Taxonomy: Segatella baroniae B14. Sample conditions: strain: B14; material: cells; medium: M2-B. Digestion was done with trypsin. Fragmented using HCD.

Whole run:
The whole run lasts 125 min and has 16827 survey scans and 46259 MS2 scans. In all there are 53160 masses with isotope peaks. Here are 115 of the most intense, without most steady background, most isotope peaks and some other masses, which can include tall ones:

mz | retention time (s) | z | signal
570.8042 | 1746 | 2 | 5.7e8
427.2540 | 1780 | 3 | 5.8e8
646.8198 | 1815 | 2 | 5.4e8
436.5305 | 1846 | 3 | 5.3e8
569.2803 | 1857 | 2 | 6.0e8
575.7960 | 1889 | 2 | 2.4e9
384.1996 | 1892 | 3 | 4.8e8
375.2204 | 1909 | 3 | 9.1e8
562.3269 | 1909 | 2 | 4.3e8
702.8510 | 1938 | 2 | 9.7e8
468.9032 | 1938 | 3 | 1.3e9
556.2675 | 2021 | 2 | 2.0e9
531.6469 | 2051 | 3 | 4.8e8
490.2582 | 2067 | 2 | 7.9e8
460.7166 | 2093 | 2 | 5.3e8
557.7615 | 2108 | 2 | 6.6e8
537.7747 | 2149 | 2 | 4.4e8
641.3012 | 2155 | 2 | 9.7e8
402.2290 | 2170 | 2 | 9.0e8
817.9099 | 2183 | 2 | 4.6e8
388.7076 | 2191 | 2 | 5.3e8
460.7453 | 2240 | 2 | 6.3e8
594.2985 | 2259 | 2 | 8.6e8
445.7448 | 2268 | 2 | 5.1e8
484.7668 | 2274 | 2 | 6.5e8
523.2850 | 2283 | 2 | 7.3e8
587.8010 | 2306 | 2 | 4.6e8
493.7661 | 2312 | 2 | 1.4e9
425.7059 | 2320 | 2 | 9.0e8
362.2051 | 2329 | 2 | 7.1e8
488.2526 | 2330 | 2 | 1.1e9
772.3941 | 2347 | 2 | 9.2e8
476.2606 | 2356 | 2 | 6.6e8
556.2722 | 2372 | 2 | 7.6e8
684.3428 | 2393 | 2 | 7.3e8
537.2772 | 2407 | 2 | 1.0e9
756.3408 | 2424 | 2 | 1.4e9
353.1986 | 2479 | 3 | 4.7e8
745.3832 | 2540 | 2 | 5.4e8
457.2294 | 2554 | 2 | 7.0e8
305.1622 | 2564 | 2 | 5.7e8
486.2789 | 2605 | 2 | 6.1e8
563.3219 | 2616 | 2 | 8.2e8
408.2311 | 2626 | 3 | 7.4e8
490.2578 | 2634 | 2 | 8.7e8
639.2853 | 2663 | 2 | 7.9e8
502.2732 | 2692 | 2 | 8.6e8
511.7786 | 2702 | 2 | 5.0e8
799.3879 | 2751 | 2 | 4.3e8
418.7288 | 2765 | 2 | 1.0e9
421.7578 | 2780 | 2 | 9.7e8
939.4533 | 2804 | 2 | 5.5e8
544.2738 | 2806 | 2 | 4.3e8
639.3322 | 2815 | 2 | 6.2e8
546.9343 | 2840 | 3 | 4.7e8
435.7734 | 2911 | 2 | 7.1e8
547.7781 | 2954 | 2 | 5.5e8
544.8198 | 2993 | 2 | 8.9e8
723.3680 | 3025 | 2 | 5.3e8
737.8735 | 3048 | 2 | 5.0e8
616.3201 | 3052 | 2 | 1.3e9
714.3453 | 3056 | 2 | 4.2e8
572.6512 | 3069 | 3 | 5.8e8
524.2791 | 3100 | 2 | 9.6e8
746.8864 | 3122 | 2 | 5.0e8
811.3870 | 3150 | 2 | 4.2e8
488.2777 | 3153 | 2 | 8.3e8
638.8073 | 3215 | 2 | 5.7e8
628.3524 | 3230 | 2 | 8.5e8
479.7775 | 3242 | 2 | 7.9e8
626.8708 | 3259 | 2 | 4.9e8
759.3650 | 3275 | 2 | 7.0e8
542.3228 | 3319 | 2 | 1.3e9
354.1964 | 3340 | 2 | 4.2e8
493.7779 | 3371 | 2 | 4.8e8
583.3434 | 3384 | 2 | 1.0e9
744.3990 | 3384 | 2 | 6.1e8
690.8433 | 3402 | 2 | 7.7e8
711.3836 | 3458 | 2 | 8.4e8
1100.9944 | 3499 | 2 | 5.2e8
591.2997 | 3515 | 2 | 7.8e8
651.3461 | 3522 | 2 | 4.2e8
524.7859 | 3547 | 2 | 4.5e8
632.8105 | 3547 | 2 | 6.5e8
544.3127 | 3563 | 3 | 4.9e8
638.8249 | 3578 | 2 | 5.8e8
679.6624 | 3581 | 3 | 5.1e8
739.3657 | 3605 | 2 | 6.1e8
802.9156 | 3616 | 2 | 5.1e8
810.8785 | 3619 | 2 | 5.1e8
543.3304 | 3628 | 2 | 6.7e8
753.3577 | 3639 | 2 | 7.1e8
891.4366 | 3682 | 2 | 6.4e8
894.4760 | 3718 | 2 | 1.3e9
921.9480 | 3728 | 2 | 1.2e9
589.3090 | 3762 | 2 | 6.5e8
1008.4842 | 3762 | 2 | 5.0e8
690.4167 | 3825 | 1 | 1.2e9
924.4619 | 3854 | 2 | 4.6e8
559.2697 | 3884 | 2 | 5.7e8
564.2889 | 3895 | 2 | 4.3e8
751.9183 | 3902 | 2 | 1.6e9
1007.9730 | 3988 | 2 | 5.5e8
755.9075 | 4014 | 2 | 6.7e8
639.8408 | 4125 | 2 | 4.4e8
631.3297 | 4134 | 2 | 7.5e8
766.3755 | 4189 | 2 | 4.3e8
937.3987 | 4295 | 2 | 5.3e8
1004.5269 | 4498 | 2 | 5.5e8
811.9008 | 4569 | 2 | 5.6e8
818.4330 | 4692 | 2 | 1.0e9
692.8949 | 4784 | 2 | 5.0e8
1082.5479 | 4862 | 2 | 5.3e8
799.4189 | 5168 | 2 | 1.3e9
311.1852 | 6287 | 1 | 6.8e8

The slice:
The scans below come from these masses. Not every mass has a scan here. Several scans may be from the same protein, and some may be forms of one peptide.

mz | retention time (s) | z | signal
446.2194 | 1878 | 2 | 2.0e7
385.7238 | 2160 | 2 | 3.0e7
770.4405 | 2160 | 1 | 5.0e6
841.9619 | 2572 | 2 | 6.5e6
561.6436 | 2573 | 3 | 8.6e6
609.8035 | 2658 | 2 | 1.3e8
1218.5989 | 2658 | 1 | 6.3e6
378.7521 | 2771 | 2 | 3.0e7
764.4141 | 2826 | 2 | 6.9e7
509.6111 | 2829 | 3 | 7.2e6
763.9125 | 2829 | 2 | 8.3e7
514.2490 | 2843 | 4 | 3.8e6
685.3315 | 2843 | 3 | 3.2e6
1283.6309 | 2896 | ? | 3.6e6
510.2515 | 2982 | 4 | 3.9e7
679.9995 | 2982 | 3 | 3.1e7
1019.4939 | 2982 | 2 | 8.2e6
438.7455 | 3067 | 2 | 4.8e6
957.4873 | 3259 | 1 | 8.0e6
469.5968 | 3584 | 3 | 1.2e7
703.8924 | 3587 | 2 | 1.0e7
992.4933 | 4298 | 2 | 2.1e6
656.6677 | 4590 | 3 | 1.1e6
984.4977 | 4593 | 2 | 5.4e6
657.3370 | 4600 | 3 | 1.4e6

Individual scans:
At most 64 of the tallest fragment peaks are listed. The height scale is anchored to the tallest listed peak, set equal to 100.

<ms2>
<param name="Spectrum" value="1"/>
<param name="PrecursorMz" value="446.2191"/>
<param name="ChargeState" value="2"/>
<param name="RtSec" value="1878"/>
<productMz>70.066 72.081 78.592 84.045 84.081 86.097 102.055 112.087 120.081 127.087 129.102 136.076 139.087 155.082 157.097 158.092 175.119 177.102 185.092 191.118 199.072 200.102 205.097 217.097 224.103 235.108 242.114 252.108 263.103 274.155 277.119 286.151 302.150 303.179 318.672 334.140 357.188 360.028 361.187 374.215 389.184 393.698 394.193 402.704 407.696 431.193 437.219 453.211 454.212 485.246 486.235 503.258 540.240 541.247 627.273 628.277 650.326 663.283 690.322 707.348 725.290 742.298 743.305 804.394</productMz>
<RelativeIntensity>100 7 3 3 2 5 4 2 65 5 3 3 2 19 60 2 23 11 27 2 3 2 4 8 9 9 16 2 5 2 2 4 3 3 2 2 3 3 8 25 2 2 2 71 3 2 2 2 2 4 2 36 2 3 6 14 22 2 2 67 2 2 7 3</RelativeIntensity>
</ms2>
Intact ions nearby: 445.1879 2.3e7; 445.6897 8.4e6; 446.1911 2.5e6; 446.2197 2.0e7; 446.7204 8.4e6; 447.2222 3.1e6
Proposed peptide: SPGFEAQR
Chance of being right: 99%
Runners-up: none in contention
Protein: Putative polysaccharide biosynthesis protein (PBR_2420, D8DUM1, Segatella baroniae)
Peak annotations: imm. P at 70.066, imm. E-H2O at 84.045, imm. E at 102.055, imm. R-NH3 at 112.087, imm. F at 120.081, internal PG-CO at 127.087, internal PG at 155.082, a2 at 157.097, y1-NH3 at 158.092, y1 at 175.119, internal GF-CO at 177.102, b2 at 185.092, internal AQ at 200.102, internal GF at 205.097, b3-H2O at 224.103, b3 at 242.114, internal FE at 277.119, y2-NH3 at 286.151, internal PGF at 302.150, y2 at 303.179, internal GFE at 334.140, y3-NH3 at 357.188, a4 at 361.187, y3 at 374.215, b4 at 389.184, y7-H2O²⁺ at 393.698, y7-NH3²⁺ at 394.193, y7²⁺ at 402.704, internal PGFE at 431.193, p-H2O²⁺ at 437.219, y4-H2O at 485.246, y4-NH3 at 486.235, y4 at 503.258, y5 at 650.326, y6-NH3 at 690.322, y6 at 707.348, y7 at 804.394
Probably mixed in: FDSSYDR (2+, m/z 445.19): b2 at 263.103, y3 at 453.211, y4 at 540.240, y5 at 627.273, y6 at 742.298

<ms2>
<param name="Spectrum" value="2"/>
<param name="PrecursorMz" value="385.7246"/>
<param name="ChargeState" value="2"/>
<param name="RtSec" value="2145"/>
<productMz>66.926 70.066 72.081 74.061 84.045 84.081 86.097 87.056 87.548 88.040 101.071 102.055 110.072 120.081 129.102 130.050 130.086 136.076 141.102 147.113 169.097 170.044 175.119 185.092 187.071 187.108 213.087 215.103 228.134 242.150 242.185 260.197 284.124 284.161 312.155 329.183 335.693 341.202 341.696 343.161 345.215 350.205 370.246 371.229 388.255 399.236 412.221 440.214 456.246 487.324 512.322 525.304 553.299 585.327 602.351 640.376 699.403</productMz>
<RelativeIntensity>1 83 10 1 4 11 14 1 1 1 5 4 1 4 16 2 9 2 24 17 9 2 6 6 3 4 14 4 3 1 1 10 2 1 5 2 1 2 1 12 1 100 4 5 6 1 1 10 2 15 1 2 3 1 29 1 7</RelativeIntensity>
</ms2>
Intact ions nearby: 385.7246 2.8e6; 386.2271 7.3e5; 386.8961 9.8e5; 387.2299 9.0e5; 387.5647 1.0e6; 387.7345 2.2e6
Proposed peptide: APDVQLK
Chance of being right: 99%
Runners-up: none in contention
Protein: Putative polysaccharide biosynthesis protein (PBR_2420, D8DUM1, Segatella baroniae)
Peak annotations: imm. P at 70.066, imm. V at 72.081, imm. Q-NH3 at 84.045, imm. K-NH3 at 84.081, imm. L/I at 86.097, imm. D at 88.040, imm. Q at 101.071, y1-H2O at 129.102, y1-NH3 at 130.086, a2 at 141.102, y1 at 147.113, b2 at 169.097, internal PD-CO at 185.092, internal DV-CO at 187.108, internal PD at 213.087, internal DV at 215.103, internal VQ at 228.134, internal QL at 242.150, y2-H2O at 242.185, y2 at 260.197, b3 at 284.124, internal PDV at 312.155, y6-H2O²⁺ at 341.202, y6-NH3²⁺ at 341.696, internal DVQ at 343.161, y6²⁺ at 350.205, y3-H2O at 370.246, y3-NH3 at 371.229, y3 at 388.255, internal PDVQ at 440.214, internal DVQL at 456.246, y4 at 487.324, internal PDVQL at 553.299, y5-NH3 at 585.327, y5 at 602.351, y6 at 699.403

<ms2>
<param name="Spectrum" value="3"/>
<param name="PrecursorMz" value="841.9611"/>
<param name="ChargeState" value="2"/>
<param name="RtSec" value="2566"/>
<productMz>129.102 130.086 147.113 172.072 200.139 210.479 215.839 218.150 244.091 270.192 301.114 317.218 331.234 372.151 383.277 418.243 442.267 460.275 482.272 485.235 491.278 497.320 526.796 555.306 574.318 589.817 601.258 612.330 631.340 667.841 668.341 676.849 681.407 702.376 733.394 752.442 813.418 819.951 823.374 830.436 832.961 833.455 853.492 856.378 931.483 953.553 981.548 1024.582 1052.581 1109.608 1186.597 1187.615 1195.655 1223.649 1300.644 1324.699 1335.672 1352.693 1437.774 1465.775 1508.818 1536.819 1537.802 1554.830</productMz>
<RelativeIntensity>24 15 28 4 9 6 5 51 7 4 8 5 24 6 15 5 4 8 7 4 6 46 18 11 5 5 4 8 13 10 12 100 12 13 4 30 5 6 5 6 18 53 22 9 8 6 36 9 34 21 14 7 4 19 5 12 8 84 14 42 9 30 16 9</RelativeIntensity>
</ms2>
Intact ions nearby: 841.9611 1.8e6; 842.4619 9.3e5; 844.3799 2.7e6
Proposed peptide: RILNPSATQAGNEIAK
Chance of being right: 99%
Runners-up: none in contention
Protein: Putative polysaccharide biosynthesis protein (PBR_2420, D8DUM1, Segatella baroniae)
Peak annotations: y1-H2O at 129.102, y1-NH3 at 130.086, y1 at 147.113, internal GN at 172.072, y2-H2O at 200.139, y2 at 218.150, internal NE at 244.091, b2 at 270.192, internal GNE at 301.114, y3 at 331.234, internal AGNE at 372.151, b3 at 383.277, b8-H2O²⁺ at 418.243, y4-H2O at 442.267, y4 at 460.275, b9-H2O²⁺ at 482.272, internal PSATQ at 485.235, b9²⁺ at 491.278, b4 at 497.320, b10²⁺ at 526.796, b11²⁺ at 555.306, y5 at 574.318, b12²⁺ at 612.330, y6 at 631.340, b13-H2O²⁺ at 667.841, b13-NH3²⁺ at 668.341, b13²⁺ at 676.849, b6 at 681.407, y7 at 702.376, b14²⁺ at 733.394, b7 at 752.442, y8-NH3 at 813.418, y8 at 830.436, p-H2O²⁺ at 832.961, p-NH3²⁺ at 833.455, b8 at 853.492, y9 at 931.483, a9 at 953.553, b9 at 981.548, b10 at 1052.581, b11 at 1109.608, y12 at 1186.597, a12 at 1195.655, b12 at 1223.649, y13 at 1300.644, a13 at 1324.699, b13-NH3 at 1335.672, b13 at 1352.693, a14 at 1437.774, b14 at 1465.775, y15-H2O at 1508.818, b15 at 1536.819

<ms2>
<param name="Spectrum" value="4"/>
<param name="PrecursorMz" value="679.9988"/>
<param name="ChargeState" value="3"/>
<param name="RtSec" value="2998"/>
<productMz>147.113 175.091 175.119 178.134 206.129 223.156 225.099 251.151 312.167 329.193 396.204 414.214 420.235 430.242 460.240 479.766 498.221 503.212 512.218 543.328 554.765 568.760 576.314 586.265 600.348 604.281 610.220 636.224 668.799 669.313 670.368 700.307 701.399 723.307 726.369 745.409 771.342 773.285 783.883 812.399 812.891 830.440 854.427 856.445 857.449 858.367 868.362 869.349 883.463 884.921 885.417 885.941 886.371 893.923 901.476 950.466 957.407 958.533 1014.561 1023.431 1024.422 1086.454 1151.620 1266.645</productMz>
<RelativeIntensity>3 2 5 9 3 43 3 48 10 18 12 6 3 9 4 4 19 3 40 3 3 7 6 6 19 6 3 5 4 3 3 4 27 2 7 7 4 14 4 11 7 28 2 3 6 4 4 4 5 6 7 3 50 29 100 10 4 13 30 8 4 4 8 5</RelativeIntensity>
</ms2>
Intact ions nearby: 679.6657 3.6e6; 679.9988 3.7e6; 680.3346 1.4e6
Proposed peptide: HLYGDNADHIAETGLTPGR selected as M+1
Chance of being right: 90%
Runners-up: none in contention
Protein: Putative lipoprotein (PBR_0364, D8DY15, Segatella baroniae)
Peak annotations: y1 at 175.119, a2 at 223.156, b2 at 251.151, y3-NH3 at 312.167, y3 at 329.193, b3-H2O at 396.204, b3 at 414.214, y4 at 430.242, b9-H2O²⁺ at 503.212, b9²⁺ at 512.218, y5 at 543.328, b10²⁺ at 568.760, y11²⁺ at 576.314, b5 at 586.265, y6 at 600.348, b11²⁺ at 604.281, b12²⁺ at 668.799, b6 at 700.307, y7 at 701.399, y14²⁺ at 726.369, b7 at 771.342, y15²⁺ at 783.883, y16²⁺ at 812.399, y8 at 830.440, b8-H2O at 868.362, b8-NH3 at 869.349, y9-H2O at 883.463, y17-H2O²⁺ at 884.921, y17-NH3²⁺ at 885.417, b8 at 886.371, y17²⁺ at 893.923, y9 at 901.476, y18²⁺ at 950.466, y10 at 1014.561, b9 at 1023.431, y11 at 1151.620, y12 at 1266.645

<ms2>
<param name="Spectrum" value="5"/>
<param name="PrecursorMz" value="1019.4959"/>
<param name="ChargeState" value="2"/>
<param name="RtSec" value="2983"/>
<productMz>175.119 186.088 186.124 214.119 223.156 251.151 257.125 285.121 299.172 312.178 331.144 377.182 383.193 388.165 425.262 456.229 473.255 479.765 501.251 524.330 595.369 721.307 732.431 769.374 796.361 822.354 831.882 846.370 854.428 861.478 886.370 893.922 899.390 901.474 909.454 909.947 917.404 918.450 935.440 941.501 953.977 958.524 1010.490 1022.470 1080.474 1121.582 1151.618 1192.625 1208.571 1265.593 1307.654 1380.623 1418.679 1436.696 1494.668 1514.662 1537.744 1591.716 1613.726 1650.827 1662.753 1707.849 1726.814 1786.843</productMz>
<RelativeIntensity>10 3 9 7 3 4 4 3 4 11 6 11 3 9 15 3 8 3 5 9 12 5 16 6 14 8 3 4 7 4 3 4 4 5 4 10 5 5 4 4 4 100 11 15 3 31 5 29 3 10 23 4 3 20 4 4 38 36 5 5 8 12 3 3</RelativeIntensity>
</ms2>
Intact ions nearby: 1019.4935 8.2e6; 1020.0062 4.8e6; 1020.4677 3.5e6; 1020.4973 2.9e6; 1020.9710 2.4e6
Proposed peptide: MAQGLTEDAYPEHAVIHR
Chance of being right: 99%
Runners-up: none in contention
Protein: Putative polysaccharide biosynthesis protein (PBR_2420, D8DUM1, Segatella baroniae)
Peak annotations: y1 at 175.119, internal QG at 186.088, internal AQG at 257.125, internal QGL at 299.172, y2 at 312.178, b3 at 331.144, b4 at 388.165, y3 at 425.262, a5 at 473.255, b5 at 501.251, y4 at 524.330, y5 at 595.369, y6 at 732.431, y13²⁺ at 769.374, b8 at 846.370, y15²⁺ at 854.428, y7 at 861.478, b9-H2O at 899.390, y16-H2O²⁺ at 909.454, y16-NH3²⁺ at 909.947, b9 at 917.404, y16²⁺ at 918.450, y8-NH3 at 941.501, y17²⁺ at 953.977, y8 at 958.524, p-H2O²⁺ at 1010.490, b10 at 1080.474, y9 at 1121.582, y10 at 1192.625, y11 at 1307.654, y12-H2O at 1418.679, y12 at 1436.696, b14 at 1514.662, y13 at 1537.744, b15 at 1613.726, y14 at 1650.827, y15 at 1707.849, b16 at 1726.814
Probably mixed in: HLYGDNADHIAETGLTPGR (2+, m/z 1019.00): b2 at 251.151, b8 at 886.370, y9 at 901.474, y11 at 1151.618, b14 at 1494.668, y17 at 1786.843

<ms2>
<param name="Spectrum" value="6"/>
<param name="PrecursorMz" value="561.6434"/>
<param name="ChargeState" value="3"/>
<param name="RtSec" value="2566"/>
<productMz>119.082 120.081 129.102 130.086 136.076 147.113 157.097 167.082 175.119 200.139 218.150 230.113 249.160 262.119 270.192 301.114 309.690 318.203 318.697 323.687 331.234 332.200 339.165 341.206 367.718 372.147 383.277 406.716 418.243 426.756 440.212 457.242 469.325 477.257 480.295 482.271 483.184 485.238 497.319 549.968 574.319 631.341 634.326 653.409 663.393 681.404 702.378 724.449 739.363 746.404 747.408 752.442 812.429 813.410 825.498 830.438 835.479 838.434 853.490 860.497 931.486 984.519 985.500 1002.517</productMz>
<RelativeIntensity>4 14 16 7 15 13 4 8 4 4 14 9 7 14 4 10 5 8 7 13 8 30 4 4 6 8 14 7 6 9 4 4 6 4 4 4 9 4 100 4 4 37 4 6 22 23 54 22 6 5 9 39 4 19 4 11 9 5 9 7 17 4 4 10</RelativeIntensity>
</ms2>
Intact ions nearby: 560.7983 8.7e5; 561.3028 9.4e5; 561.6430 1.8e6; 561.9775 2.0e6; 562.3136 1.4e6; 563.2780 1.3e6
Same neutral mass as scan 3, in a different charge state and at about the same time. Recurring here: that scan's y1, y2, y3, y5, y6, y7, y8 and y9.
Proposed peptide: RILNPSATQAGNEIAK
Chance of being right: 99%
Runners-up: none in contention
Protein: Putative polysaccharide biosynthesis protein (PBR_2420, D8DUM1, Segatella baroniae)
Peak annotations: y1-H2O at 129.102, y1-NH3 at 130.086, y1 at 147.113, y2-H2O at 200.139, y2 at 218.150, internal TQ at 230.113, b4²⁺ at 249.160, b2 at 270.192, internal GNE at 301.114, y3 at 331.234, b6-H2O²⁺ at 332.200, b6²⁺ at 341.206, b7-H2O²⁺ at 367.718, b3 at 383.277, y8-H2O²⁺ at 406.716, b8-H2O²⁺ at 418.243, y9-H2O²⁺ at 457.242, a4 at 469.325, b4-NH3 at 480.295, b9-H2O²⁺ at 482.271, internal PSATQ at 485.238, b4 at 497.319, y5 at 574.319, y6 at 631.341, a6 at 653.409, b6-H2O at 663.393, b6 at 681.404, y7 at 702.378, a7 at 724.449, b7 at 752.442, y8-H2O at 812.429, y8-NH3 at 813.410, a8 at 825.498, y8 at 830.438, b8-H2O at 835.479, b8 at 853.490, y9 at 931.486, y10-H2O at 984.519, y10-NH3 at 985.500, y10 at 1002.517

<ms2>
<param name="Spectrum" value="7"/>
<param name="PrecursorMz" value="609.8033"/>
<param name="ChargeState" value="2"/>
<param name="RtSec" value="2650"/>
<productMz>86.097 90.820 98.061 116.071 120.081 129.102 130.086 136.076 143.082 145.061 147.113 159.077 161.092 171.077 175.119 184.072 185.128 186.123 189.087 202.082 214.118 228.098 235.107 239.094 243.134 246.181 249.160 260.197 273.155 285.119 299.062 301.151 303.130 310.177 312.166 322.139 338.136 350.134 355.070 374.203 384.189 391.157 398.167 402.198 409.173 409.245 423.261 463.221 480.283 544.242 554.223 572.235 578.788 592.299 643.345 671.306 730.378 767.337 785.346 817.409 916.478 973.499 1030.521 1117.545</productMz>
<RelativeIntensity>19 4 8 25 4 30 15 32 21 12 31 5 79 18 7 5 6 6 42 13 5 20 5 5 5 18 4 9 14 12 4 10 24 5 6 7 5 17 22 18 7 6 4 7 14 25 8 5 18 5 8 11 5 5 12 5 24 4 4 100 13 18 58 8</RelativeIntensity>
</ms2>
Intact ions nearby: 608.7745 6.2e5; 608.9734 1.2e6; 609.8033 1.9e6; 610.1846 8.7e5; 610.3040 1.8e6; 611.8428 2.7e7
Proposed peptide: TSGGVSSYAYVK
Chance of being right: 99%
Runners-up: none in contention
Protein: Putative polysaccharide biosynthesis protein (PBR_2420, D8DUM1, Segatella baroniae)
Peak annotations: y1-H2O at 129.102, y1-NH3 at 130.086, imm. Y at 136.076, internal SG at 145.061, y1 at 147.113, a2 at 161.092, b2-H2O at 171.077, internal SGG-H2O at 184.072, b2 at 189.087, internal SGG at 202.082, internal GGV at 214.118, b3-H2O at 228.098, internal YA at 235.107, y2 at 246.181, b4-H2O at 285.119, internal SGGV at 301.151, b4 at 303.130, internal SYA at 322.139, internal SSY at 338.136, a5 at 374.203, b5-H2O at 384.189, b5 at 402.198, internal SSYA at 409.173, y3 at 409.245, y4 at 480.283, y5 at 643.345, y6 at 730.378, y7 at 817.409, y8 at 916.478, y9 at 973.499, y10 at 1030.521, y11 at 1117.545

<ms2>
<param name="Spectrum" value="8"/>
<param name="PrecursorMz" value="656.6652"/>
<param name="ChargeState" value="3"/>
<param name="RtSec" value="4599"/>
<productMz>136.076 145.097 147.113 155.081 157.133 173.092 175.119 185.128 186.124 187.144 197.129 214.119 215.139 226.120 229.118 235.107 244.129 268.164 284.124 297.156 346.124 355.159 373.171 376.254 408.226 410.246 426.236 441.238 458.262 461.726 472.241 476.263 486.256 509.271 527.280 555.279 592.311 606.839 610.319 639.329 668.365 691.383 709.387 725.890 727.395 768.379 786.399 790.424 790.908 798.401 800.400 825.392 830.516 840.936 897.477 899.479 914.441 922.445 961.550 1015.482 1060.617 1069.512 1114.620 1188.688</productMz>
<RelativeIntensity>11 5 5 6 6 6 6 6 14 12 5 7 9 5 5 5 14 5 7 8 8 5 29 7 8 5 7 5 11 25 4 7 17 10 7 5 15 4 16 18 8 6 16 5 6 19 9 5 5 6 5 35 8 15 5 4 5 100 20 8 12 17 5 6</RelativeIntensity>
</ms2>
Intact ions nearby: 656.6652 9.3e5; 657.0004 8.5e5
Proposed peptide: NVTITGEALFPGEYAMVR
Chance of being right: 99%
Runners-up: none in contention
Protein: Putative polysaccharide biosynthesis protein (PBR_2420, D8DUM1, Segatella baroniae)
Peak annotations: imm. Y at 136.076, internal PG at 155.081, internal AL-CO at 157.133, y1 at 175.119, internal AL at 185.128, a2 at 186.124, internal TI-CO at 187.144, internal TI-H2O at 197.129, b2 at 214.119, internal TI at 215.139, internal YA at 235.107, internal PGE at 284.124, b3-H2O at 297.156, y8²⁺ at 461.726, y4 at 476.263, y5 at 639.329, b8 at 786.399, y7 at 825.392, b9 at 899.479, y8 at 922.445, y9 at 1069.512

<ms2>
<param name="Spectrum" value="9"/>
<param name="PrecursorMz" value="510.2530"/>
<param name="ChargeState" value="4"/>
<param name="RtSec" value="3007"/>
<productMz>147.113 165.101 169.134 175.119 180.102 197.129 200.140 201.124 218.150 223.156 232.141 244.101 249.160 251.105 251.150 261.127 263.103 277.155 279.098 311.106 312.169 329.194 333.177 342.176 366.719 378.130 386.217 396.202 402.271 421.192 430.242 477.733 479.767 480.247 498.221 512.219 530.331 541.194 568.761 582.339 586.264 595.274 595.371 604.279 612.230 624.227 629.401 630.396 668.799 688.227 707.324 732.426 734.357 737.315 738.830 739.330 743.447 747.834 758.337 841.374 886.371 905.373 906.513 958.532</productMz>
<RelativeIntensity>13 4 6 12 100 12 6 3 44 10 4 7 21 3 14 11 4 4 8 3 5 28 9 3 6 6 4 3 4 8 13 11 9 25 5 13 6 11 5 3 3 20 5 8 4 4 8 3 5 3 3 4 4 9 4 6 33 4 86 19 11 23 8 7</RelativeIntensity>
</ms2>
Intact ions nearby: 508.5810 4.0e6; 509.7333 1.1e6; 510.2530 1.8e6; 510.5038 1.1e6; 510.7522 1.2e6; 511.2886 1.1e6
Proposed peptide: HLYGDNADHIAETGLTPGR selected as M+1
Chance of being right: 90%
Runners-up: none in contention
Protein: Putative lipoprotein (PBR_0364, D8DY15, Segatella baroniae)
Peak annotations: y3²⁺ at 165.101, y1 at 175.119, a2 at 223.156, y2 at 232.141, b2 at 251.150, y3-NH3 at 312.169, y3 at 329.194, a3 at 386.217, b3-H2O at 396.202, y4 at 430.242, b9²⁺ at 512.219, b10²⁺ at 568.761, y6-H2O at 582.339, b5 at 586.264, b11-H2O²⁺ at 595.274, b11²⁺ at 604.279, b12²⁺ at 668.799, b14-H2O²⁺ at 738.830, b14-NH3²⁺ at 739.330, b14²⁺ at 747.834, b8 at 886.371
Probably mixed in: LM(+15.99)YDFDAK (2+, m/z 509.73): y1 at 147.113, y2 at 218.150, b2 at 261.127, y3 at 333.177, y4 at 480.247, y6 at 758.337, y7 at 905.373

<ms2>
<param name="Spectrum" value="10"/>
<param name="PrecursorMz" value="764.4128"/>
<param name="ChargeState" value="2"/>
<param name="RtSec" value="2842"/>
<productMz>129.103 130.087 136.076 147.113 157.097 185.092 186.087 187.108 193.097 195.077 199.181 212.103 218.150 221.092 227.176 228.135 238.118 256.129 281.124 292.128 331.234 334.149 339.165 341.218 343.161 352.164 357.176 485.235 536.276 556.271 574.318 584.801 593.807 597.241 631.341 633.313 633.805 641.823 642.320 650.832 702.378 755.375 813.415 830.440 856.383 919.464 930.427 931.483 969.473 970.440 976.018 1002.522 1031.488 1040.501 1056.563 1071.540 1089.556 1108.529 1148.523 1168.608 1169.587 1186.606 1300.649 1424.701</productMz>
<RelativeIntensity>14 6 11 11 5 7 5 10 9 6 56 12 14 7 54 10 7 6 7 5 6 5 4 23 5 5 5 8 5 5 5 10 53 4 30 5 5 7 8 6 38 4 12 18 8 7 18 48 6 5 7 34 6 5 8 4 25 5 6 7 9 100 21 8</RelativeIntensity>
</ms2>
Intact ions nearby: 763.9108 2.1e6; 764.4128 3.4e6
Proposed peptide: ILNPSATQAGNEIAK selected as M+1
Chance of being right: 99%
Runners-up: none in contention
Protein: Putative polysaccharide biosynthesis protein (PBR_2420, D8DUM1, Segatella baroniae)
Peak annotations: y1-H2O at 129.103, y1-NH3 at 130.087, y1 at 147.113, internal PS-CO at 157.097, internal PS at 185.092, a2 at 199.181, internal NP at 212.103, y2 at 218.150, b2 at 227.176, internal LN at 228.135, internal PSA-H2O at 238.118, internal PSA at 256.129, y3 at 331.234, internal NEI-H2O at 339.165, b3 at 341.218, internal NEI at 357.176, internal PSATQ at 485.235, y11-H2O²⁺ at 536.276, internal PSATQA at 556.271, y5 at 574.318, y12-H2O²⁺ at 584.801, y12²⁺ at 593.807, y6 at 631.341, y13-H2O²⁺ at 641.823, y13-NH3²⁺ at 642.320, y13²⁺ at 650.832, y7 at 702.378, y8-NH3 at 813.415, y8 at 830.440, y9 at 931.483, y10 at 1002.522, y11-H2O at 1071.540, y11 at 1089.556, y12-NH3 at 1169.587, y12 at 1186.606, y13 at 1300.649

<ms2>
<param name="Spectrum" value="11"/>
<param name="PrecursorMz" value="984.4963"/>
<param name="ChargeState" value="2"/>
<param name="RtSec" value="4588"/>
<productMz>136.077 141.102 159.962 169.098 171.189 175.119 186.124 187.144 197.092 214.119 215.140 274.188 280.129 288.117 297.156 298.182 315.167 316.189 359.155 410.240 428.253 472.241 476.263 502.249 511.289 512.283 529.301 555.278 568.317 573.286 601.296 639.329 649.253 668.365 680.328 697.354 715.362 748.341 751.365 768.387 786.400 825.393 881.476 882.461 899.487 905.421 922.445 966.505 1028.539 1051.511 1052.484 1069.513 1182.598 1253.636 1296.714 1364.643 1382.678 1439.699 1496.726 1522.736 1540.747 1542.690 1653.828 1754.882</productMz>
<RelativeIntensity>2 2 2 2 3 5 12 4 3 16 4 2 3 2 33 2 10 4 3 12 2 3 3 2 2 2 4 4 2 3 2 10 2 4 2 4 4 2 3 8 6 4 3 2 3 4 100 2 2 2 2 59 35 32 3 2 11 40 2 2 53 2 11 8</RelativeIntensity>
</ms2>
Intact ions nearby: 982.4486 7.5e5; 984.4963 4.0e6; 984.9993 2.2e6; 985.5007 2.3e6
Same neutral mass as scan 8, in a different charge state and at about the same time. Shared peaks include that scan's b8, b9, y1, y4, y5, y7, y8 and y9.
Proposed peptide: NVTITGEALFPGEYAMVR
Chance of being right: 99%
Runners-up: none in contention
Protein: Putative polysaccharide biosynthesis protein (PBR_2420, D8DUM1, Segatella baroniae)
Peak annotations: imm. Y at 136.077, y1 at 175.119, a2 at 186.124, internal TI-CO at 187.144, b2-NH3 at 197.092, b2 at 214.119, internal TI at 215.140, y2 at 274.188, internal TGE at 288.117, b3-H2O at 297.156, b3 at 315.167, internal TIT at 316.189, internal TGEA at 359.155, b4-H2O at 410.240, b4 at 428.253, y4 at 476.263, b5-H2O at 511.289, b5 at 529.301, y5 at 639.329, b7-H2O at 697.354, b7 at 715.362, b8-H2O at 768.387, b8 at 786.400, y7 at 825.393, b9-H2O at 881.476, b9-NH3 at 882.461, b9 at 899.487, y8-NH3 at 905.421, y8 at 922.445, b10-H2O at 1028.539, y9-H2O at 1051.511, y9-NH3 at 1052.484, y9 at 1069.513, y10 at 1182.598, y11 at 1253.636, y12 at 1382.678, y13 at 1439.699, y14-H2O at 1522.736, y14 at 1540.747, y15 at 1653.828, y16 at 1754.882

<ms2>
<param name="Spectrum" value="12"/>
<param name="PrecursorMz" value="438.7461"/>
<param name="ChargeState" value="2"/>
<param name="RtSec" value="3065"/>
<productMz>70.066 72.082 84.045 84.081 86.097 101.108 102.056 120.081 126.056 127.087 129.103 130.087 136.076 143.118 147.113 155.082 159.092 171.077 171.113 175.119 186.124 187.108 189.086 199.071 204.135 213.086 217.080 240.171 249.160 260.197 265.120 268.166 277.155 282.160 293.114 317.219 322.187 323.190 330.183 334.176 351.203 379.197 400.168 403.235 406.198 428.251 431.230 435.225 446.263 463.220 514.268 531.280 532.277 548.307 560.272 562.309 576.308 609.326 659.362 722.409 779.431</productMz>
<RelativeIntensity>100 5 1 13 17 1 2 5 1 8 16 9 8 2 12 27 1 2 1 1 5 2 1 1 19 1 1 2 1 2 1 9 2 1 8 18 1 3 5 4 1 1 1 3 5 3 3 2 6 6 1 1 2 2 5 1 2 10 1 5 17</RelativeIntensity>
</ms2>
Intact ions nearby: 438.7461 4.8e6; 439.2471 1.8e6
Proposed peptide: PGLYELGK
Chance of being right: 99%
Runners-up: none in contention
Protein: Putative polysaccharide biosynthesis protein (PBR_2420, D8DUM1, Segatella baroniae)
Peak annotations: imm. P at 70.066, imm. E-H2O at 84.045, imm. K-NH3 at 84.081, imm. L/I at 86.097, imm. K at 101.108, imm. E at 102.056, a2 at 127.087, y1-H2O at 129.103, y1-NH3 at 130.087, imm. Y at 136.076, internal GL-CO at 143.118, y1 at 147.113, b2 at 155.082, internal GL at 171.113, y2-H2O at 186.124, y2-NH3 at 187.108, y2 at 204.135, a3 at 240.171, internal LY-CO at 249.160, internal YE-CO at 265.120, b3 at 268.166, internal LY at 277.155, internal YE at 293.114, y3 at 317.219, internal GLY at 334.176, a4 at 403.235, internal LYE at 406.198, y4-H2O at 428.251, b4 at 431.230, y4 at 446.263, internal GLYE at 463.220, a5 at 532.277, b5 at 560.272, y5 at 609.326, y6 at 722.409, y7 at 779.431

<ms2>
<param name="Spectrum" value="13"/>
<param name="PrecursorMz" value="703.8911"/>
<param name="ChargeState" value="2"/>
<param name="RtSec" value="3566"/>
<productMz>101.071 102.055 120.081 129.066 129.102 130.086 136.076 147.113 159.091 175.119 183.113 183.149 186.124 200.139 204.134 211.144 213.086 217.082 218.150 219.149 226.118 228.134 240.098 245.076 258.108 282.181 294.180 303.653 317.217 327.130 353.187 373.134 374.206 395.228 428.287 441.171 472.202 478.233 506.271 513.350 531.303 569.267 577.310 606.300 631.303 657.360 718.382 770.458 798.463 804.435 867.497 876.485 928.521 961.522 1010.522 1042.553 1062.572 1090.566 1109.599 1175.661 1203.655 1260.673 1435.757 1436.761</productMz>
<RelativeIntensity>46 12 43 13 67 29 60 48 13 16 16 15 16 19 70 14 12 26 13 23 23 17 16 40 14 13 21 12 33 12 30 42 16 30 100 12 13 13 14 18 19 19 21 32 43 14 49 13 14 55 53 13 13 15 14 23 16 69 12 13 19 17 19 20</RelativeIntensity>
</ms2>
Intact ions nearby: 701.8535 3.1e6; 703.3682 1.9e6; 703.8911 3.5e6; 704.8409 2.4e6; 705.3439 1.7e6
Relative to scan 12, this peptide measures about 530.29 Da heavier. Recurring here: scan 12's y1, y2 and y3. Moved by the same mass: that scan's b3 to 798.463 (b8 here), b4 to 961.522 (b9 here), b5 to 1090.566 (b10 here).
Proposed peptide: GAVFRPGLYELGK
Chance of being right: 99%
Runners-up: none in contention
Protein: Putative polysaccharide biosynthesis protein (PBR_2420, D8DUM1, Segatella baroniae)
Peak annotations: a2 at 101.071, imm. E at 102.055, imm. F at 120.081, b2 at 129.066, y1-H2O at 129.102, y1-NH3 at 130.086, imm. Y at 136.076, y1 at 147.113, y2-H2O at 186.124, a3 at 200.139, y2 at 204.134, b3 at 228.134, y3 at 317.217, b5 at 531.303, b8 at 798.463, y8 at 876.485, b9 at 961.522, a10 at 1062.572, b10 at 1090.566, a11 at 1175.661, b11 at 1203.655, b12 at 1260.673
Probably mixed in: VPTHAAQVVDEQVPDNNKPIYVTFK (4+, m/z 703.12): y2 at 294.180, y3 at 395.228, b5 at 506.271, b6 at 577.310, y5 at 657.360, b8 at 804.435, y7 at 867.497, y12 at 1435.757

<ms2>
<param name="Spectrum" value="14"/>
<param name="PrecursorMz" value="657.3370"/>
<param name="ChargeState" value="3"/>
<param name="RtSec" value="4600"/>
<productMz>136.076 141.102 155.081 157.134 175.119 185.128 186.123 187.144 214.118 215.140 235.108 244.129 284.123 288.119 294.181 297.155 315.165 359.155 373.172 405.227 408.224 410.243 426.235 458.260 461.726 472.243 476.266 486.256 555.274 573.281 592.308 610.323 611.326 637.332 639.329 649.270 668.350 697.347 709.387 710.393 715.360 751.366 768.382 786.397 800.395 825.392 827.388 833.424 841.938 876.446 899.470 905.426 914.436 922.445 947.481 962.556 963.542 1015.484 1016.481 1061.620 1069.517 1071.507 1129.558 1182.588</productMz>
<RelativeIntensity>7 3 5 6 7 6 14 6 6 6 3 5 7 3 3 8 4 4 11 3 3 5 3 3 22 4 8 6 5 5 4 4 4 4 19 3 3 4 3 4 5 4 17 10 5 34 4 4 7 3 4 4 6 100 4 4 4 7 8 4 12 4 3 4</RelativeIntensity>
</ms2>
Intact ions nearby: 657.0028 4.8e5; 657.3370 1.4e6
Proposed peptide: NVTITGEALFPGEYAMVR selected as M+2
Chance of being right: 99%
Runners-up: none in contention
Protein: Putative polysaccharide biosynthesis protein (PBR_2420, D8DUM1, Segatella baroniae)
Peak annotations: imm. Y at 136.076, internal PG at 155.081, internal AL-CO at 157.134, y1 at 175.119, internal AL at 185.128, a2 at 186.123, internal TI-CO at 187.144, b2 at 214.118, internal TI at 215.140, internal YA at 235.108, internal PGE at 284.123, internal TGE at 288.119, b3-H2O at 297.155, b3 at 315.165, internal TGEA at 359.155, y3 at 405.227, b4-H2O at 410.243, y8²⁺ at 461.726, y4 at 476.266, y5 at 639.329, b7-H2O at 697.347, b7 at 715.360, b8 at 786.397, y7 at 825.392, b9 at 899.470, y8-NH3 at 905.426, y8 at 922.445, y9 at 1069.517, y10 at 1182.588

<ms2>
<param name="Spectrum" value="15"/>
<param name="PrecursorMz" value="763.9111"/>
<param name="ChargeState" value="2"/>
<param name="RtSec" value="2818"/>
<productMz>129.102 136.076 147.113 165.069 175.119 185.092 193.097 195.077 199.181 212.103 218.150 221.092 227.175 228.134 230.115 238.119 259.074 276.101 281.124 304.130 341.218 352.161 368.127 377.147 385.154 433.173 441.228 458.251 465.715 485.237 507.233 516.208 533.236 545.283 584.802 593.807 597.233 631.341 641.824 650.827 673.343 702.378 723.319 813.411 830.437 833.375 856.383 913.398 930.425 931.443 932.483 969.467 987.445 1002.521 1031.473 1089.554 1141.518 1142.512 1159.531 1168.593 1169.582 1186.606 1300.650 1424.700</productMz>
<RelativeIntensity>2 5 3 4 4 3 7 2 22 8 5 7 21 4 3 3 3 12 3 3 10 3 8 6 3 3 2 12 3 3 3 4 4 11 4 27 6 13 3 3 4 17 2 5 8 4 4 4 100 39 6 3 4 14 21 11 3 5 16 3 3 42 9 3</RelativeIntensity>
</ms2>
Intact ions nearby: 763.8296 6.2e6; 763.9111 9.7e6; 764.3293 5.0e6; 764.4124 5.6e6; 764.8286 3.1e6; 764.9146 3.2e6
Compared with scan 3, the neutral mass is about 156.10 Da lighter. The peaks in common include scan 3's y1, y2, y6, y7, y8, y12 and y13. Moved by the same mass: scan 3's b3 to 227.175 (b2 here), b4 to 341.218 (b3 here).
Proposed peptide: ILNPSATQAGNEIAK
Chance of being right: 99%
Runners-up: none in contention
Protein: Putative polysaccharide biosynthesis protein (PBR_2420, D8DUM1, Segatella baroniae)
Peak annotations: y1-H2O at 129.102, y1 at 147.113, internal PS at 185.092, a2 at 199.181, internal NP at 212.103, y2 at 218.150, b2 at 227.175, internal LN at 228.134, internal TQ at 230.115, b3 at 341.218, internal PSATQ at 485.237, y11²⁺ at 545.283, y12-H2O²⁺ at 584.802, y12²⁺ at 593.807, y6 at 631.341, y13-H2O²⁺ at 641.824, y13²⁺ at 650.827, y7 at 702.378, y8-NH3 at 813.411, y8 at 830.437, y10 at 1002.521, y11 at 1089.554, y12-H2O at 1168.593, y12-NH3 at 1169.582, y12 at 1186.606, y13 at 1300.650
Probably mixed in: GYM(+15.99)QTPC(+57.02)QSPWR (2+, m/z 763.83): y1 at 175.119, b2 at 221.092, b3 at 368.127, y3 at 458.251, b5 at 597.233, y5 at 673.343, y6 at 833.375, y7 at 930.425, y8 at 1031.473, y9 at 1159.531

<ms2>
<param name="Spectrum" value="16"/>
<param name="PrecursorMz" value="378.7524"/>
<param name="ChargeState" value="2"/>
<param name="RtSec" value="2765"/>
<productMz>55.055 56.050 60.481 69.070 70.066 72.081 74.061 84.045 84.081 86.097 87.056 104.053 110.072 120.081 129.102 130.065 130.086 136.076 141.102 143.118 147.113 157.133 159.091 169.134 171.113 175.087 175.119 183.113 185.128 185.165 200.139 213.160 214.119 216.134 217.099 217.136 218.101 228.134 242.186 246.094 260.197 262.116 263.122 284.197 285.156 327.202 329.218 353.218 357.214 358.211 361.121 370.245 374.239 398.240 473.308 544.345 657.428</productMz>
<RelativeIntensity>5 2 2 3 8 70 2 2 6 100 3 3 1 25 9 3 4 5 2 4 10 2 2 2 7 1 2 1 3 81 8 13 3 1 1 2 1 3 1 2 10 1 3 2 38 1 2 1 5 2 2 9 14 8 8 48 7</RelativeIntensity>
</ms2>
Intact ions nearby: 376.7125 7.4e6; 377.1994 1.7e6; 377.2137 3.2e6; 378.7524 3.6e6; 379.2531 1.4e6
Proposed peptide: VIAVNIK
Chance of being right: 65%
Runners-up: VIAVNLK (35%)
Mass alone cannot separate the I and L versions.
Protein: Putative polysaccharide biosynthesis protein (PBR_2420, D8DUM1, Segatella baroniae)
Peak annotations (top candidate): imm. V at 72.081, imm. K-NH3 at 84.081, imm. L/I at 86.097, imm. N at 87.056, y1-H2O at 129.102, y1-NH3 at 130.086, internal AV-CO at 143.118, y1 at 147.113, internal IA-CO at 157.133, internal AV at 171.113, internal IA at 185.128, a2 at 185.165, internal NI-CO at 200.139, b2 at 213.160, internal VN at 214.119, internal NI at 228.134, y2-H2O at 242.186, y2 at 260.197, b3 at 284.197, internal AVN at 285.156, internal VNI at 327.202, y6²⁺ at 329.218, y3-NH3 at 357.214, y3 at 374.239, internal IAVN at 398.240, y4 at 473.308, y5 at 544.345, y6 at 657.428

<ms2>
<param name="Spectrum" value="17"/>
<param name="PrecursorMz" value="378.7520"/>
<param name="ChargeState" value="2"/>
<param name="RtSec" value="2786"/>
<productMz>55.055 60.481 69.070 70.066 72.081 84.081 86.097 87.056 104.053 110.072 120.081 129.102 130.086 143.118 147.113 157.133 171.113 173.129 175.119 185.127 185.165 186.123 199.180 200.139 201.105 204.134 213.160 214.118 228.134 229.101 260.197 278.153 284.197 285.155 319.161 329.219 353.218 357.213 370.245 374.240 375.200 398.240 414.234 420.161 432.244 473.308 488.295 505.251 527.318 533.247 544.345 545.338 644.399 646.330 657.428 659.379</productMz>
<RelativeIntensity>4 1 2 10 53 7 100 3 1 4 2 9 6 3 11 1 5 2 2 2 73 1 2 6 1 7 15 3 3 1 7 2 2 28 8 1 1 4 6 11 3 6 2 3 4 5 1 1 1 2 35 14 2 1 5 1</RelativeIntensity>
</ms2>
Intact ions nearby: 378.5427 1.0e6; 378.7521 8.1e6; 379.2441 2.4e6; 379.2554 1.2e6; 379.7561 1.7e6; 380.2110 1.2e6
Proposed peptide: VIAVNIK
Chance of being right: 65%
Runners-up: VIAVNLK (35%)
Mass alone cannot separate the I and L versions.
Protein: Putative polysaccharide biosynthesis protein (PBR_2420, D8DUM1, Segatella baroniae)
Peak annotations (top candidate): imm. V at 72.081, imm. K-NH3 at 84.081, imm. L/I at 86.097, imm. N at 87.056, y1-H2O at 129.102, y1-NH3 at 130.086, internal AV-CO at 143.118, y1 at 147.113, internal IA-CO at 157.133, internal AV at 171.113, internal IA at 185.127, a2 at 185.165, internal VN-CO at 186.123, internal NI-CO at 200.139, b2 at 213.160, internal VN at 214.118, internal NI at 228.134, y2 at 260.197, b3 at 284.197, internal AVN at 285.155, y6²⁺ at 329.219, y3-NH3 at 357.213, y3 at 374.240, internal IAVN at 398.240, y4 at 473.308, y5-NH3 at 527.318, y5 at 544.345, y6 at 657.428

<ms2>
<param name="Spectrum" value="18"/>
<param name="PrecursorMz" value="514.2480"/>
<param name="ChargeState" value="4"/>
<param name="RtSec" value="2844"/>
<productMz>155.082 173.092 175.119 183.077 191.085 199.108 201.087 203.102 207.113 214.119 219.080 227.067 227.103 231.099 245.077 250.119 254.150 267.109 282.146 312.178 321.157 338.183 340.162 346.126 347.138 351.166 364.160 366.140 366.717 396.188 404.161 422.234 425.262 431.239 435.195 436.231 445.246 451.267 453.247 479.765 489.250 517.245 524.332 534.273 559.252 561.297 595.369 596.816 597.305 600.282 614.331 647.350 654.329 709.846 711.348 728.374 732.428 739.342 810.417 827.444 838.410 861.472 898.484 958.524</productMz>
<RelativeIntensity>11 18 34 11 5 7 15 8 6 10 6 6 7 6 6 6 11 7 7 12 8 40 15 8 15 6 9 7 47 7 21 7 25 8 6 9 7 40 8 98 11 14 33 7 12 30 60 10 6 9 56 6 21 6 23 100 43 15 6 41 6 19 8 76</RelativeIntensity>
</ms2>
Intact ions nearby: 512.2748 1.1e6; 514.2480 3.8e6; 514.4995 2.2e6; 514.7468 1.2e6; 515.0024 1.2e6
Relative to scan 5, this peptide measures about 15.99 Da heavier. The peaks in common include scan 5's y1, y2, y3, y4, y5, y6, y7 and y8. Moved by the same mass: scan 5's b3 to 347.138, b4 to 404.161, b5 to 517.245.
Proposed peptide: M(+15.99)AQGLTEDAYPEHAVIHR
Chance of being right: 99%
Runners-up: none in contention
Protein: Putative polysaccharide biosynthesis protein (PBR_2420, D8DUM1, Segatella baroniae)
Peak annotations: b2-CH4SO at 155.082, y1 at 175.119, a2 at 191.085, internal PE-CO at 199.108, internal TE-CO at 203.102, b2 at 219.080, internal ED-H2O at 227.067, internal PE at 227.103, internal TE at 231.099, internal ED at 245.077, internal EH at 267.109, y2 at 312.178, b4-CH4SO at 340.162, internal TED at 346.126, b3 at 347.138, internal PEH at 364.160, y6²⁺ at 366.717, b4 at 404.161, y7-H2O²⁺ at 422.234, y3 at 425.262, y7²⁺ at 431.239, b5-CH4SO at 453.247, y8²⁺ at 479.765, a5 at 489.250, b5 at 517.245, y4 at 524.332, y9²⁺ at 561.297, y5 at 595.369, y10²⁺ at 596.816, b6-H2O at 600.282, internal PEHAVI at 647.350, y11²⁺ at 654.329, y12-H2O²⁺ at 709.846, y6 at 732.428, y7 at 861.472, y8 at 958.524

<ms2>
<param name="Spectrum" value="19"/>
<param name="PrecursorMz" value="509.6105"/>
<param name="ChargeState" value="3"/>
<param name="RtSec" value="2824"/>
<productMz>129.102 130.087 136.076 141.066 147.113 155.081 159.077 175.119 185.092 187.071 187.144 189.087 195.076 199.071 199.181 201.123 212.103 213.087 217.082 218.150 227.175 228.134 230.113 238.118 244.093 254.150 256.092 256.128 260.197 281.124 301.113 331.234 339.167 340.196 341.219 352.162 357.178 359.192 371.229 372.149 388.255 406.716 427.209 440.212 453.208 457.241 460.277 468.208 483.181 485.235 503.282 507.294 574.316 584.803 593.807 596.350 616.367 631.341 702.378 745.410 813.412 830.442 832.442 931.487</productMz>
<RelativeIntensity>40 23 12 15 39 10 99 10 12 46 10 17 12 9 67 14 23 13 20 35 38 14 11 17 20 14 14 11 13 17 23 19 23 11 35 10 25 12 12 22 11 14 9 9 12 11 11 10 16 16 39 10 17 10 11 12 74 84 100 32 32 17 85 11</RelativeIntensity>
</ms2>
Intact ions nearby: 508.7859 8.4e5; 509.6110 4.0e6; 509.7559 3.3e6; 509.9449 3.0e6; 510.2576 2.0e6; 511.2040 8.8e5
Same neutral mass as scan 15, at another charge and at about the same time. The peaks in common include scan 15's b2, b3, y1, y2, y6, y7, y8 and y12²⁺.
Proposed peptide: ILNPSATQAGNEIAK
Chance of being right: 99%
Runners-up: none in contention
Protein: Putative polysaccharide biosynthesis protein (PBR_2420, D8DUM1, Segatella baroniae)
Peak annotations: y1-H2O at 129.102, y1-NH3 at 130.087, y1 at 147.113, a2 at 199.181, y2-NH3 at 201.123, y2 at 218.150, b2 at 227.175, internal PSA-H2O at 238.118, internal PSA at 256.128, internal GNE at 301.113, y3 at 331.234, internal NEI-H2O at 339.167, b3 at 341.219, internal NEI at 357.178, internal AGNE at 372.149, y8-H2O²⁺ at 406.716, y9-H2O²⁺ at 457.241, y4 at 460.277, internal PSATQ at 485.235, b5-H2O at 507.294, y5 at 574.316, y12-H2O²⁺ at 584.803, y12²⁺ at 593.807, y6 at 631.341, y7 at 702.378, y8-NH3 at 813.412, y8 at 830.442, y9 at 931.487
Probably mixed in: DASELDQLK (2+, m/z 509.76): b2 at 187.071, y2 at 260.197, y3 at 388.255, y4 at 503.282, y5 at 616.367, y6 at 745.410, y7 at 832.442

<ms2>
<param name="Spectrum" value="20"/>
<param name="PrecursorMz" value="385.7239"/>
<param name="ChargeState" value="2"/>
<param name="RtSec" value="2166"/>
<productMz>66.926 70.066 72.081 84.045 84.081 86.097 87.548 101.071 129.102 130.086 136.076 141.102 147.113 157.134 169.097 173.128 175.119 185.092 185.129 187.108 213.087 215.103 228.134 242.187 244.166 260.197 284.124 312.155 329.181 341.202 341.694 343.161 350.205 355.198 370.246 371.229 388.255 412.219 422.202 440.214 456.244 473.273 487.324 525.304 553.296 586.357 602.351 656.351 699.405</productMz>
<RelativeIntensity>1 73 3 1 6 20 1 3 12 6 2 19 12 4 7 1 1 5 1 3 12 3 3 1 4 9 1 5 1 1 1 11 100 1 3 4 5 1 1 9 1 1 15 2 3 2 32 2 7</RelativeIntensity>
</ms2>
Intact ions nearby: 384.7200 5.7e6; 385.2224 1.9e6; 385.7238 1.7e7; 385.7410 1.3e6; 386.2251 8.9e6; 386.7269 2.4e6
Same precursor as scan 2 and at about the same time. Shared peaks include that scan's b3, y1, y2, y3, y4, y5, y6 and y6²⁺.
Proposed peptide: APDVQLK
Chance of being right: 99%
Runners-up: none in contention
Protein: Putative polysaccharide biosynthesis protein (PBR_2420, D8DUM1, Segatella baroniae)
Peak annotations: imm. P at 70.066, imm. V at 72.081, imm. Q-NH3 at 84.045, imm. K-NH3 at 84.081, imm. L/I at 86.097, imm. Q at 101.071, y1-H2O at 129.102, y1-NH3 at 130.086, a2 at 141.102, y1 at 147.113, b2 at 169.097, internal PD-CO at 185.092, internal DV-CO at 187.108, internal PD at 213.087, internal DV at 215.103, internal VQ at 228.134, y2-H2O at 242.187, y4²⁺ at 244.166, y2 at 260.197, b3 at 284.124, internal PDV at 312.155, y6-H2O²⁺ at 341.202, y6-NH3²⁺ at 341.694, internal DVQ at 343.161, y6²⁺ at 350.205, y3-H2O at 370.246, y3-NH3 at 371.229, y3 at 388.255, internal PDVQ at 440.214, internal DVQL at 456.244, y4 at 487.324, internal PDVQL at 553.296, y5 at 602.351, y6 at 699.405

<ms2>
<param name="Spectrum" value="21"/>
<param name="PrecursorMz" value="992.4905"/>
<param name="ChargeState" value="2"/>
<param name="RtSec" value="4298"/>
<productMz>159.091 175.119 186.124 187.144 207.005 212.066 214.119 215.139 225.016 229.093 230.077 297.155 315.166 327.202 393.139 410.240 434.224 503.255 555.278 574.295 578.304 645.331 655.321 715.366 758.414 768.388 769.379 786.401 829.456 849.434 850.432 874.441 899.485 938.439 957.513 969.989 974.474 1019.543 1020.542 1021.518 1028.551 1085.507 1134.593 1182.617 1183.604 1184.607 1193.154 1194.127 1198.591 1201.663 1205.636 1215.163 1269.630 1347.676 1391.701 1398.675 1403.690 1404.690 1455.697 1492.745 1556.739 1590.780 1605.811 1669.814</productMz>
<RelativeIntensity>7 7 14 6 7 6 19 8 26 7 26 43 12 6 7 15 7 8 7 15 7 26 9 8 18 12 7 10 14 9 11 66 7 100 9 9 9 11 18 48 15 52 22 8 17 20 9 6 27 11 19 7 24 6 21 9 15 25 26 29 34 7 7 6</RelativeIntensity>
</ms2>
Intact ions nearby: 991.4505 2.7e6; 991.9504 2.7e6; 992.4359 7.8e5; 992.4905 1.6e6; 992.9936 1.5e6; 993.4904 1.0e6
Compared with scan 11, this peptide measures about 15.99 Da heavier. The peaks in common include that scan's b2, b3, b7, b8, b9 and y1. Shifted by that mass: that scan's y5 to 655.321, y8 to 938.439, y9 to 1085.507, y10 to 1198.591, y11 to 1269.630.
Proposed peptide: NVTITGEALFPGEYAM(+15.99)VR
Chance of being right: 99%
Runners-up: none in contention
Protein: Putative polysaccharide biosynthesis protein (PBR_2420, D8DUM1, Segatella baroniae)
Peak annotations: y1 at 175.119, a2 at 186.124, internal TI-CO at 187.144, b2 at 214.119, internal TI at 215.139, b3-H2O at 297.155, b3 at 315.166, b4-H2O at 410.240, y5 at 655.321, b7 at 715.366, b8-H2O at 768.388, b8-NH3 at 769.379, b8 at 786.401, y8-CH4SO at 874.441, b9 at 899.485, y8 at 938.439, b10-H2O at 1028.551, y9 at 1085.507, y10-CH4SO at 1134.593, b12-H2O at 1182.617, b12-NH3 at 1183.604, b12-NH3+i at 1184.607, y10 at 1198.591, y11-CH4SO at 1205.636, y11 at 1269.630, y13-CH4SO at 1391.701, y12 at 1398.675, y13 at 1455.697, b14 at 1492.745, y14 at 1556.739, y15 at 1669.814

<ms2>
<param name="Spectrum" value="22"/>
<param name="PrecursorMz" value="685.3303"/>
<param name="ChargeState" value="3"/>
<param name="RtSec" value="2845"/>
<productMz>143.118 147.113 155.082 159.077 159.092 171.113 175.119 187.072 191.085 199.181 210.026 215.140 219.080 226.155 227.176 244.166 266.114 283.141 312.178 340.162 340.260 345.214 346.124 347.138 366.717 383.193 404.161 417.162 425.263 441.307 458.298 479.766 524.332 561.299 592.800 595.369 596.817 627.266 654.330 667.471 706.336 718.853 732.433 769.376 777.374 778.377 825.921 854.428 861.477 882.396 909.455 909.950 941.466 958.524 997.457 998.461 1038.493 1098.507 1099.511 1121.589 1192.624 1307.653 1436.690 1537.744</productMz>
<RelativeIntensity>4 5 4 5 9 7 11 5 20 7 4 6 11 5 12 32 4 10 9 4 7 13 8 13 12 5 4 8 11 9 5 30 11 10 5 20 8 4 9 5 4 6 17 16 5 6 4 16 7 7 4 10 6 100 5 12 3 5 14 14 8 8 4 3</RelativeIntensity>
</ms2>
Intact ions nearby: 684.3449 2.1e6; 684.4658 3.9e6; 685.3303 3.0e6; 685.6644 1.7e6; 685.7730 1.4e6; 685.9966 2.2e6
Same neutral mass as scan 18, at another charge and at about the same time. Shared peaks include that scan's y6, y6²⁺, y7, y8, y8²⁺, y9²⁺, y10²⁺ and y11²⁺.
Proposed peptide: M(+15.99)AQGLTEDAYPEHAVIHR
Chance of being right: 99%
Runners-up: none in contention
Protein: Putative polysaccharide biosynthesis protein (PBR_2420, D8DUM1, Segatella baroniae)
Peak annotations: b2-CH4SO at 155.082, internal DA-CO at 159.077, y1 at 175.119, internal DA at 187.072, a2 at 191.085, internal LT at 215.140, b2 at 219.080, b3-CH4SO at 283.141, y2 at 312.178, b4-CH4SO at 340.162, internal TED at 346.124, b3 at 347.138, y6²⁺ at 366.717, b4 at 404.161, internal TEDA at 417.162, y3 at 425.263, y8²⁺ at 479.766, y4 at 524.332, y9²⁺ at 561.299, y5 at 595.369, y10²⁺ at 596.817, y11²⁺ at 654.330, y12²⁺ at 718.853, y6 at 732.433, y13²⁺ at 769.376, y14²⁺ at 825.921, y15²⁺ at 854.428, y7 at 861.477, y16-H2O²⁺ at 909.455, y16-NH3²⁺ at 909.950, y8 at 958.524, y9 at 1121.589, y10 at 1192.624, y11 at 1307.653, y12 at 1436.690, y13 at 1537.744
Probably mixed in: VAVTGYADAGTGSAK (2+, m/z 684.34): y1 at 147.113, b2 at 171.113, y8 at 706.336, y9 at 777.374, y11 at 997.457, y12 at 1098.507

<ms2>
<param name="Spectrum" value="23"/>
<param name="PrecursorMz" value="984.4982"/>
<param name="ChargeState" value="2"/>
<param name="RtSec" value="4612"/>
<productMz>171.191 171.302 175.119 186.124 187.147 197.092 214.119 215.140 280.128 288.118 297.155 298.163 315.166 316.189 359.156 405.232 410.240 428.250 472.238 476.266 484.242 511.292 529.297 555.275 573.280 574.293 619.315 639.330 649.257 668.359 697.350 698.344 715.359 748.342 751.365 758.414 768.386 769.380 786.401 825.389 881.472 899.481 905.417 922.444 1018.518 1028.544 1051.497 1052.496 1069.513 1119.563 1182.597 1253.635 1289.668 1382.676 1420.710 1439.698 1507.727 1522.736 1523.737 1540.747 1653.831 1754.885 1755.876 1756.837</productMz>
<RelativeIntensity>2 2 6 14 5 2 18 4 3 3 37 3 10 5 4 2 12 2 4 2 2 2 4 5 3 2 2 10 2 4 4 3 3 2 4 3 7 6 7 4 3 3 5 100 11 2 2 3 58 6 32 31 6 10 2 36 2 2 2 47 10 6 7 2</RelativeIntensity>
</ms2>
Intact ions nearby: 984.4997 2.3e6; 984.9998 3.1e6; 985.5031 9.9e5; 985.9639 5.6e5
Same precursor as scan 11 and at about the same time. The peaks in common include scan 11's y9, y10, y11, y12, y13, y14, y15 and y16.
Proposed peptide: NVTITGEALFPGEYAMVR
Chance of being right: 99%
Runners-up: none in contention
Protein: Putative polysaccharide biosynthesis protein (PBR_2420, D8DUM1, Segatella baroniae)
Peak annotations: y1 at 175.119, a2 at 186.124, b2-NH3 at 197.092, b2 at 214.119, internal TI at 215.140, internal TGE at 288.118, b3-H2O at 297.155, b3 at 315.166, internal TIT at 316.189, internal TGEA at 359.156, y3 at 405.232, b4-H2O at 410.240, b4 at 428.250, y4 at 476.266, b5-H2O at 511.292, b5 at 529.297, y5 at 639.330, b7-H2O at 697.350, b7 at 715.359, b8-NH3 at 769.380, b8 at 786.401, y7 at 825.389, b9-H2O at 881.472, b9 at 899.481, y8-NH3 at 905.417, y8 at 922.444, b10-H2O at 1028.544, y9-H2O at 1051.497, y9-NH3 at 1052.496, y9 at 1069.513, y10 at 1182.597, y11 at 1253.635, y12 at 1382.676, y13 at 1439.698, y14-H2O at 1522.736, y14-H2O+i at 1523.737, y14 at 1540.747, y15 at 1653.831, y16 at 1754.885, y16+i at 1755.876

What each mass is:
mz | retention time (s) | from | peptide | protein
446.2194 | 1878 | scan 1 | SPGFEAQR | Putative polysaccharide biosynthesis protein (D8DUM1)
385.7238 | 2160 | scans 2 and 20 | APDVQLK | Putative polysaccharide biosynthesis protein (D8DUM1)
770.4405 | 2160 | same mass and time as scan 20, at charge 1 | APDVQLK | Putative polysaccharide biosynthesis protein (D8DUM1)
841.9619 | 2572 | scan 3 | RILNPSATQAGNEIAK | Putative polysaccharide biosynthesis protein (D8DUM1)
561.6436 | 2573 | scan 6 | RILNPSATQAGNEIAK | Putative polysaccharide biosynthesis protein (D8DUM1)
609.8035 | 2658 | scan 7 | TSGGVSSYAYVK | Putative polysaccharide biosynthesis protein (D8DUM1)
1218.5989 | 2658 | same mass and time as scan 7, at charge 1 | TSGGVSSYAYVK | Putative polysaccharide biosynthesis protein (D8DUM1)
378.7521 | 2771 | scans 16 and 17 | VIAVNIK (I or L uncertain) | Putative polysaccharide biosynthesis protein (D8DUM1)
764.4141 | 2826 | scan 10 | ILNPSATQAGNEIAK selected as M+1 | Putative polysaccharide biosynthesis protein (D8DUM1)
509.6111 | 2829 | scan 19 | ILNPSATQAGNEIAK | Putative polysaccharide biosynthesis protein (D8DUM1)
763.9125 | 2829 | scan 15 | ILNPSATQAGNEIAK | Putative polysaccharide biosynthesis protein (D8DUM1)
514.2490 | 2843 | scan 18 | M(+15.99)AQGLTEDAYPEHAVIHR | Putative polysaccharide biosynthesis protein (D8DUM1)
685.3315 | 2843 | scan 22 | M(+15.99)AQGLTEDAYPEHAVIHR | Putative polysaccharide biosynthesis protein (D8DUM1)
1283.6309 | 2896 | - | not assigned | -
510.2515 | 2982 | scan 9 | HLYGDNADHIAETGLTPGR selected as M+1 | Putative lipoprotein (D8DY15)
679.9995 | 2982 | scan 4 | HLYGDNADHIAETGLTPGR selected as M+1 | Putative lipoprotein (D8DY15)
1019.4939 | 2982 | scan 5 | MAQGLTEDAYPEHAVIHR | Putative polysaccharide biosynthesis protein (D8DUM1)
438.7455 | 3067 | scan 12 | PGLYELGK | Putative polysaccharide biosynthesis protein (D8DUM1)
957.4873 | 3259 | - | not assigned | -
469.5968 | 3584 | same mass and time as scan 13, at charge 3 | GAVFRPGLYELGK | Putative polysaccharide biosynthesis protein (D8DUM1)
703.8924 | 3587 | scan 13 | GAVFRPGLYELGK | Putative polysaccharide biosynthesis protein (D8DUM1)
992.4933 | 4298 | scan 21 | NVTITGEALFPGEYAM(+15.99)VR | Putative polysaccharide biosynthesis protein (D8DUM1)
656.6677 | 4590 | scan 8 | NVTITGEALFPGEYAMVR | Putative polysaccharide biosynthesis protein (D8DUM1)
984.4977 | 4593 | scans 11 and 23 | NVTITGEALFPGEYAMVR | Putative polysaccharide biosynthesis protein (D8DUM1)
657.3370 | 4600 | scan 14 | NVTITGEALFPGEYAMVR selected as M+2 | Putative polysaccharide biosynthesis protein (D8DUM1)

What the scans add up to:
- Scans 1, 2, 3, 5, 6, 7, 8, 10, 11, 12, 13, 14, 15, 16, 17, 18, 19, 20, 21, 22 and 23: 10 peptides of Putative polysaccharide biosynthesis protein (PBR_2420, D8DUM1, Segatella baroniae). These scans cover residues 349-361, 372-389, 398-404, 411-417, 480-495, 526-551 and 562-573 of its 750 residues.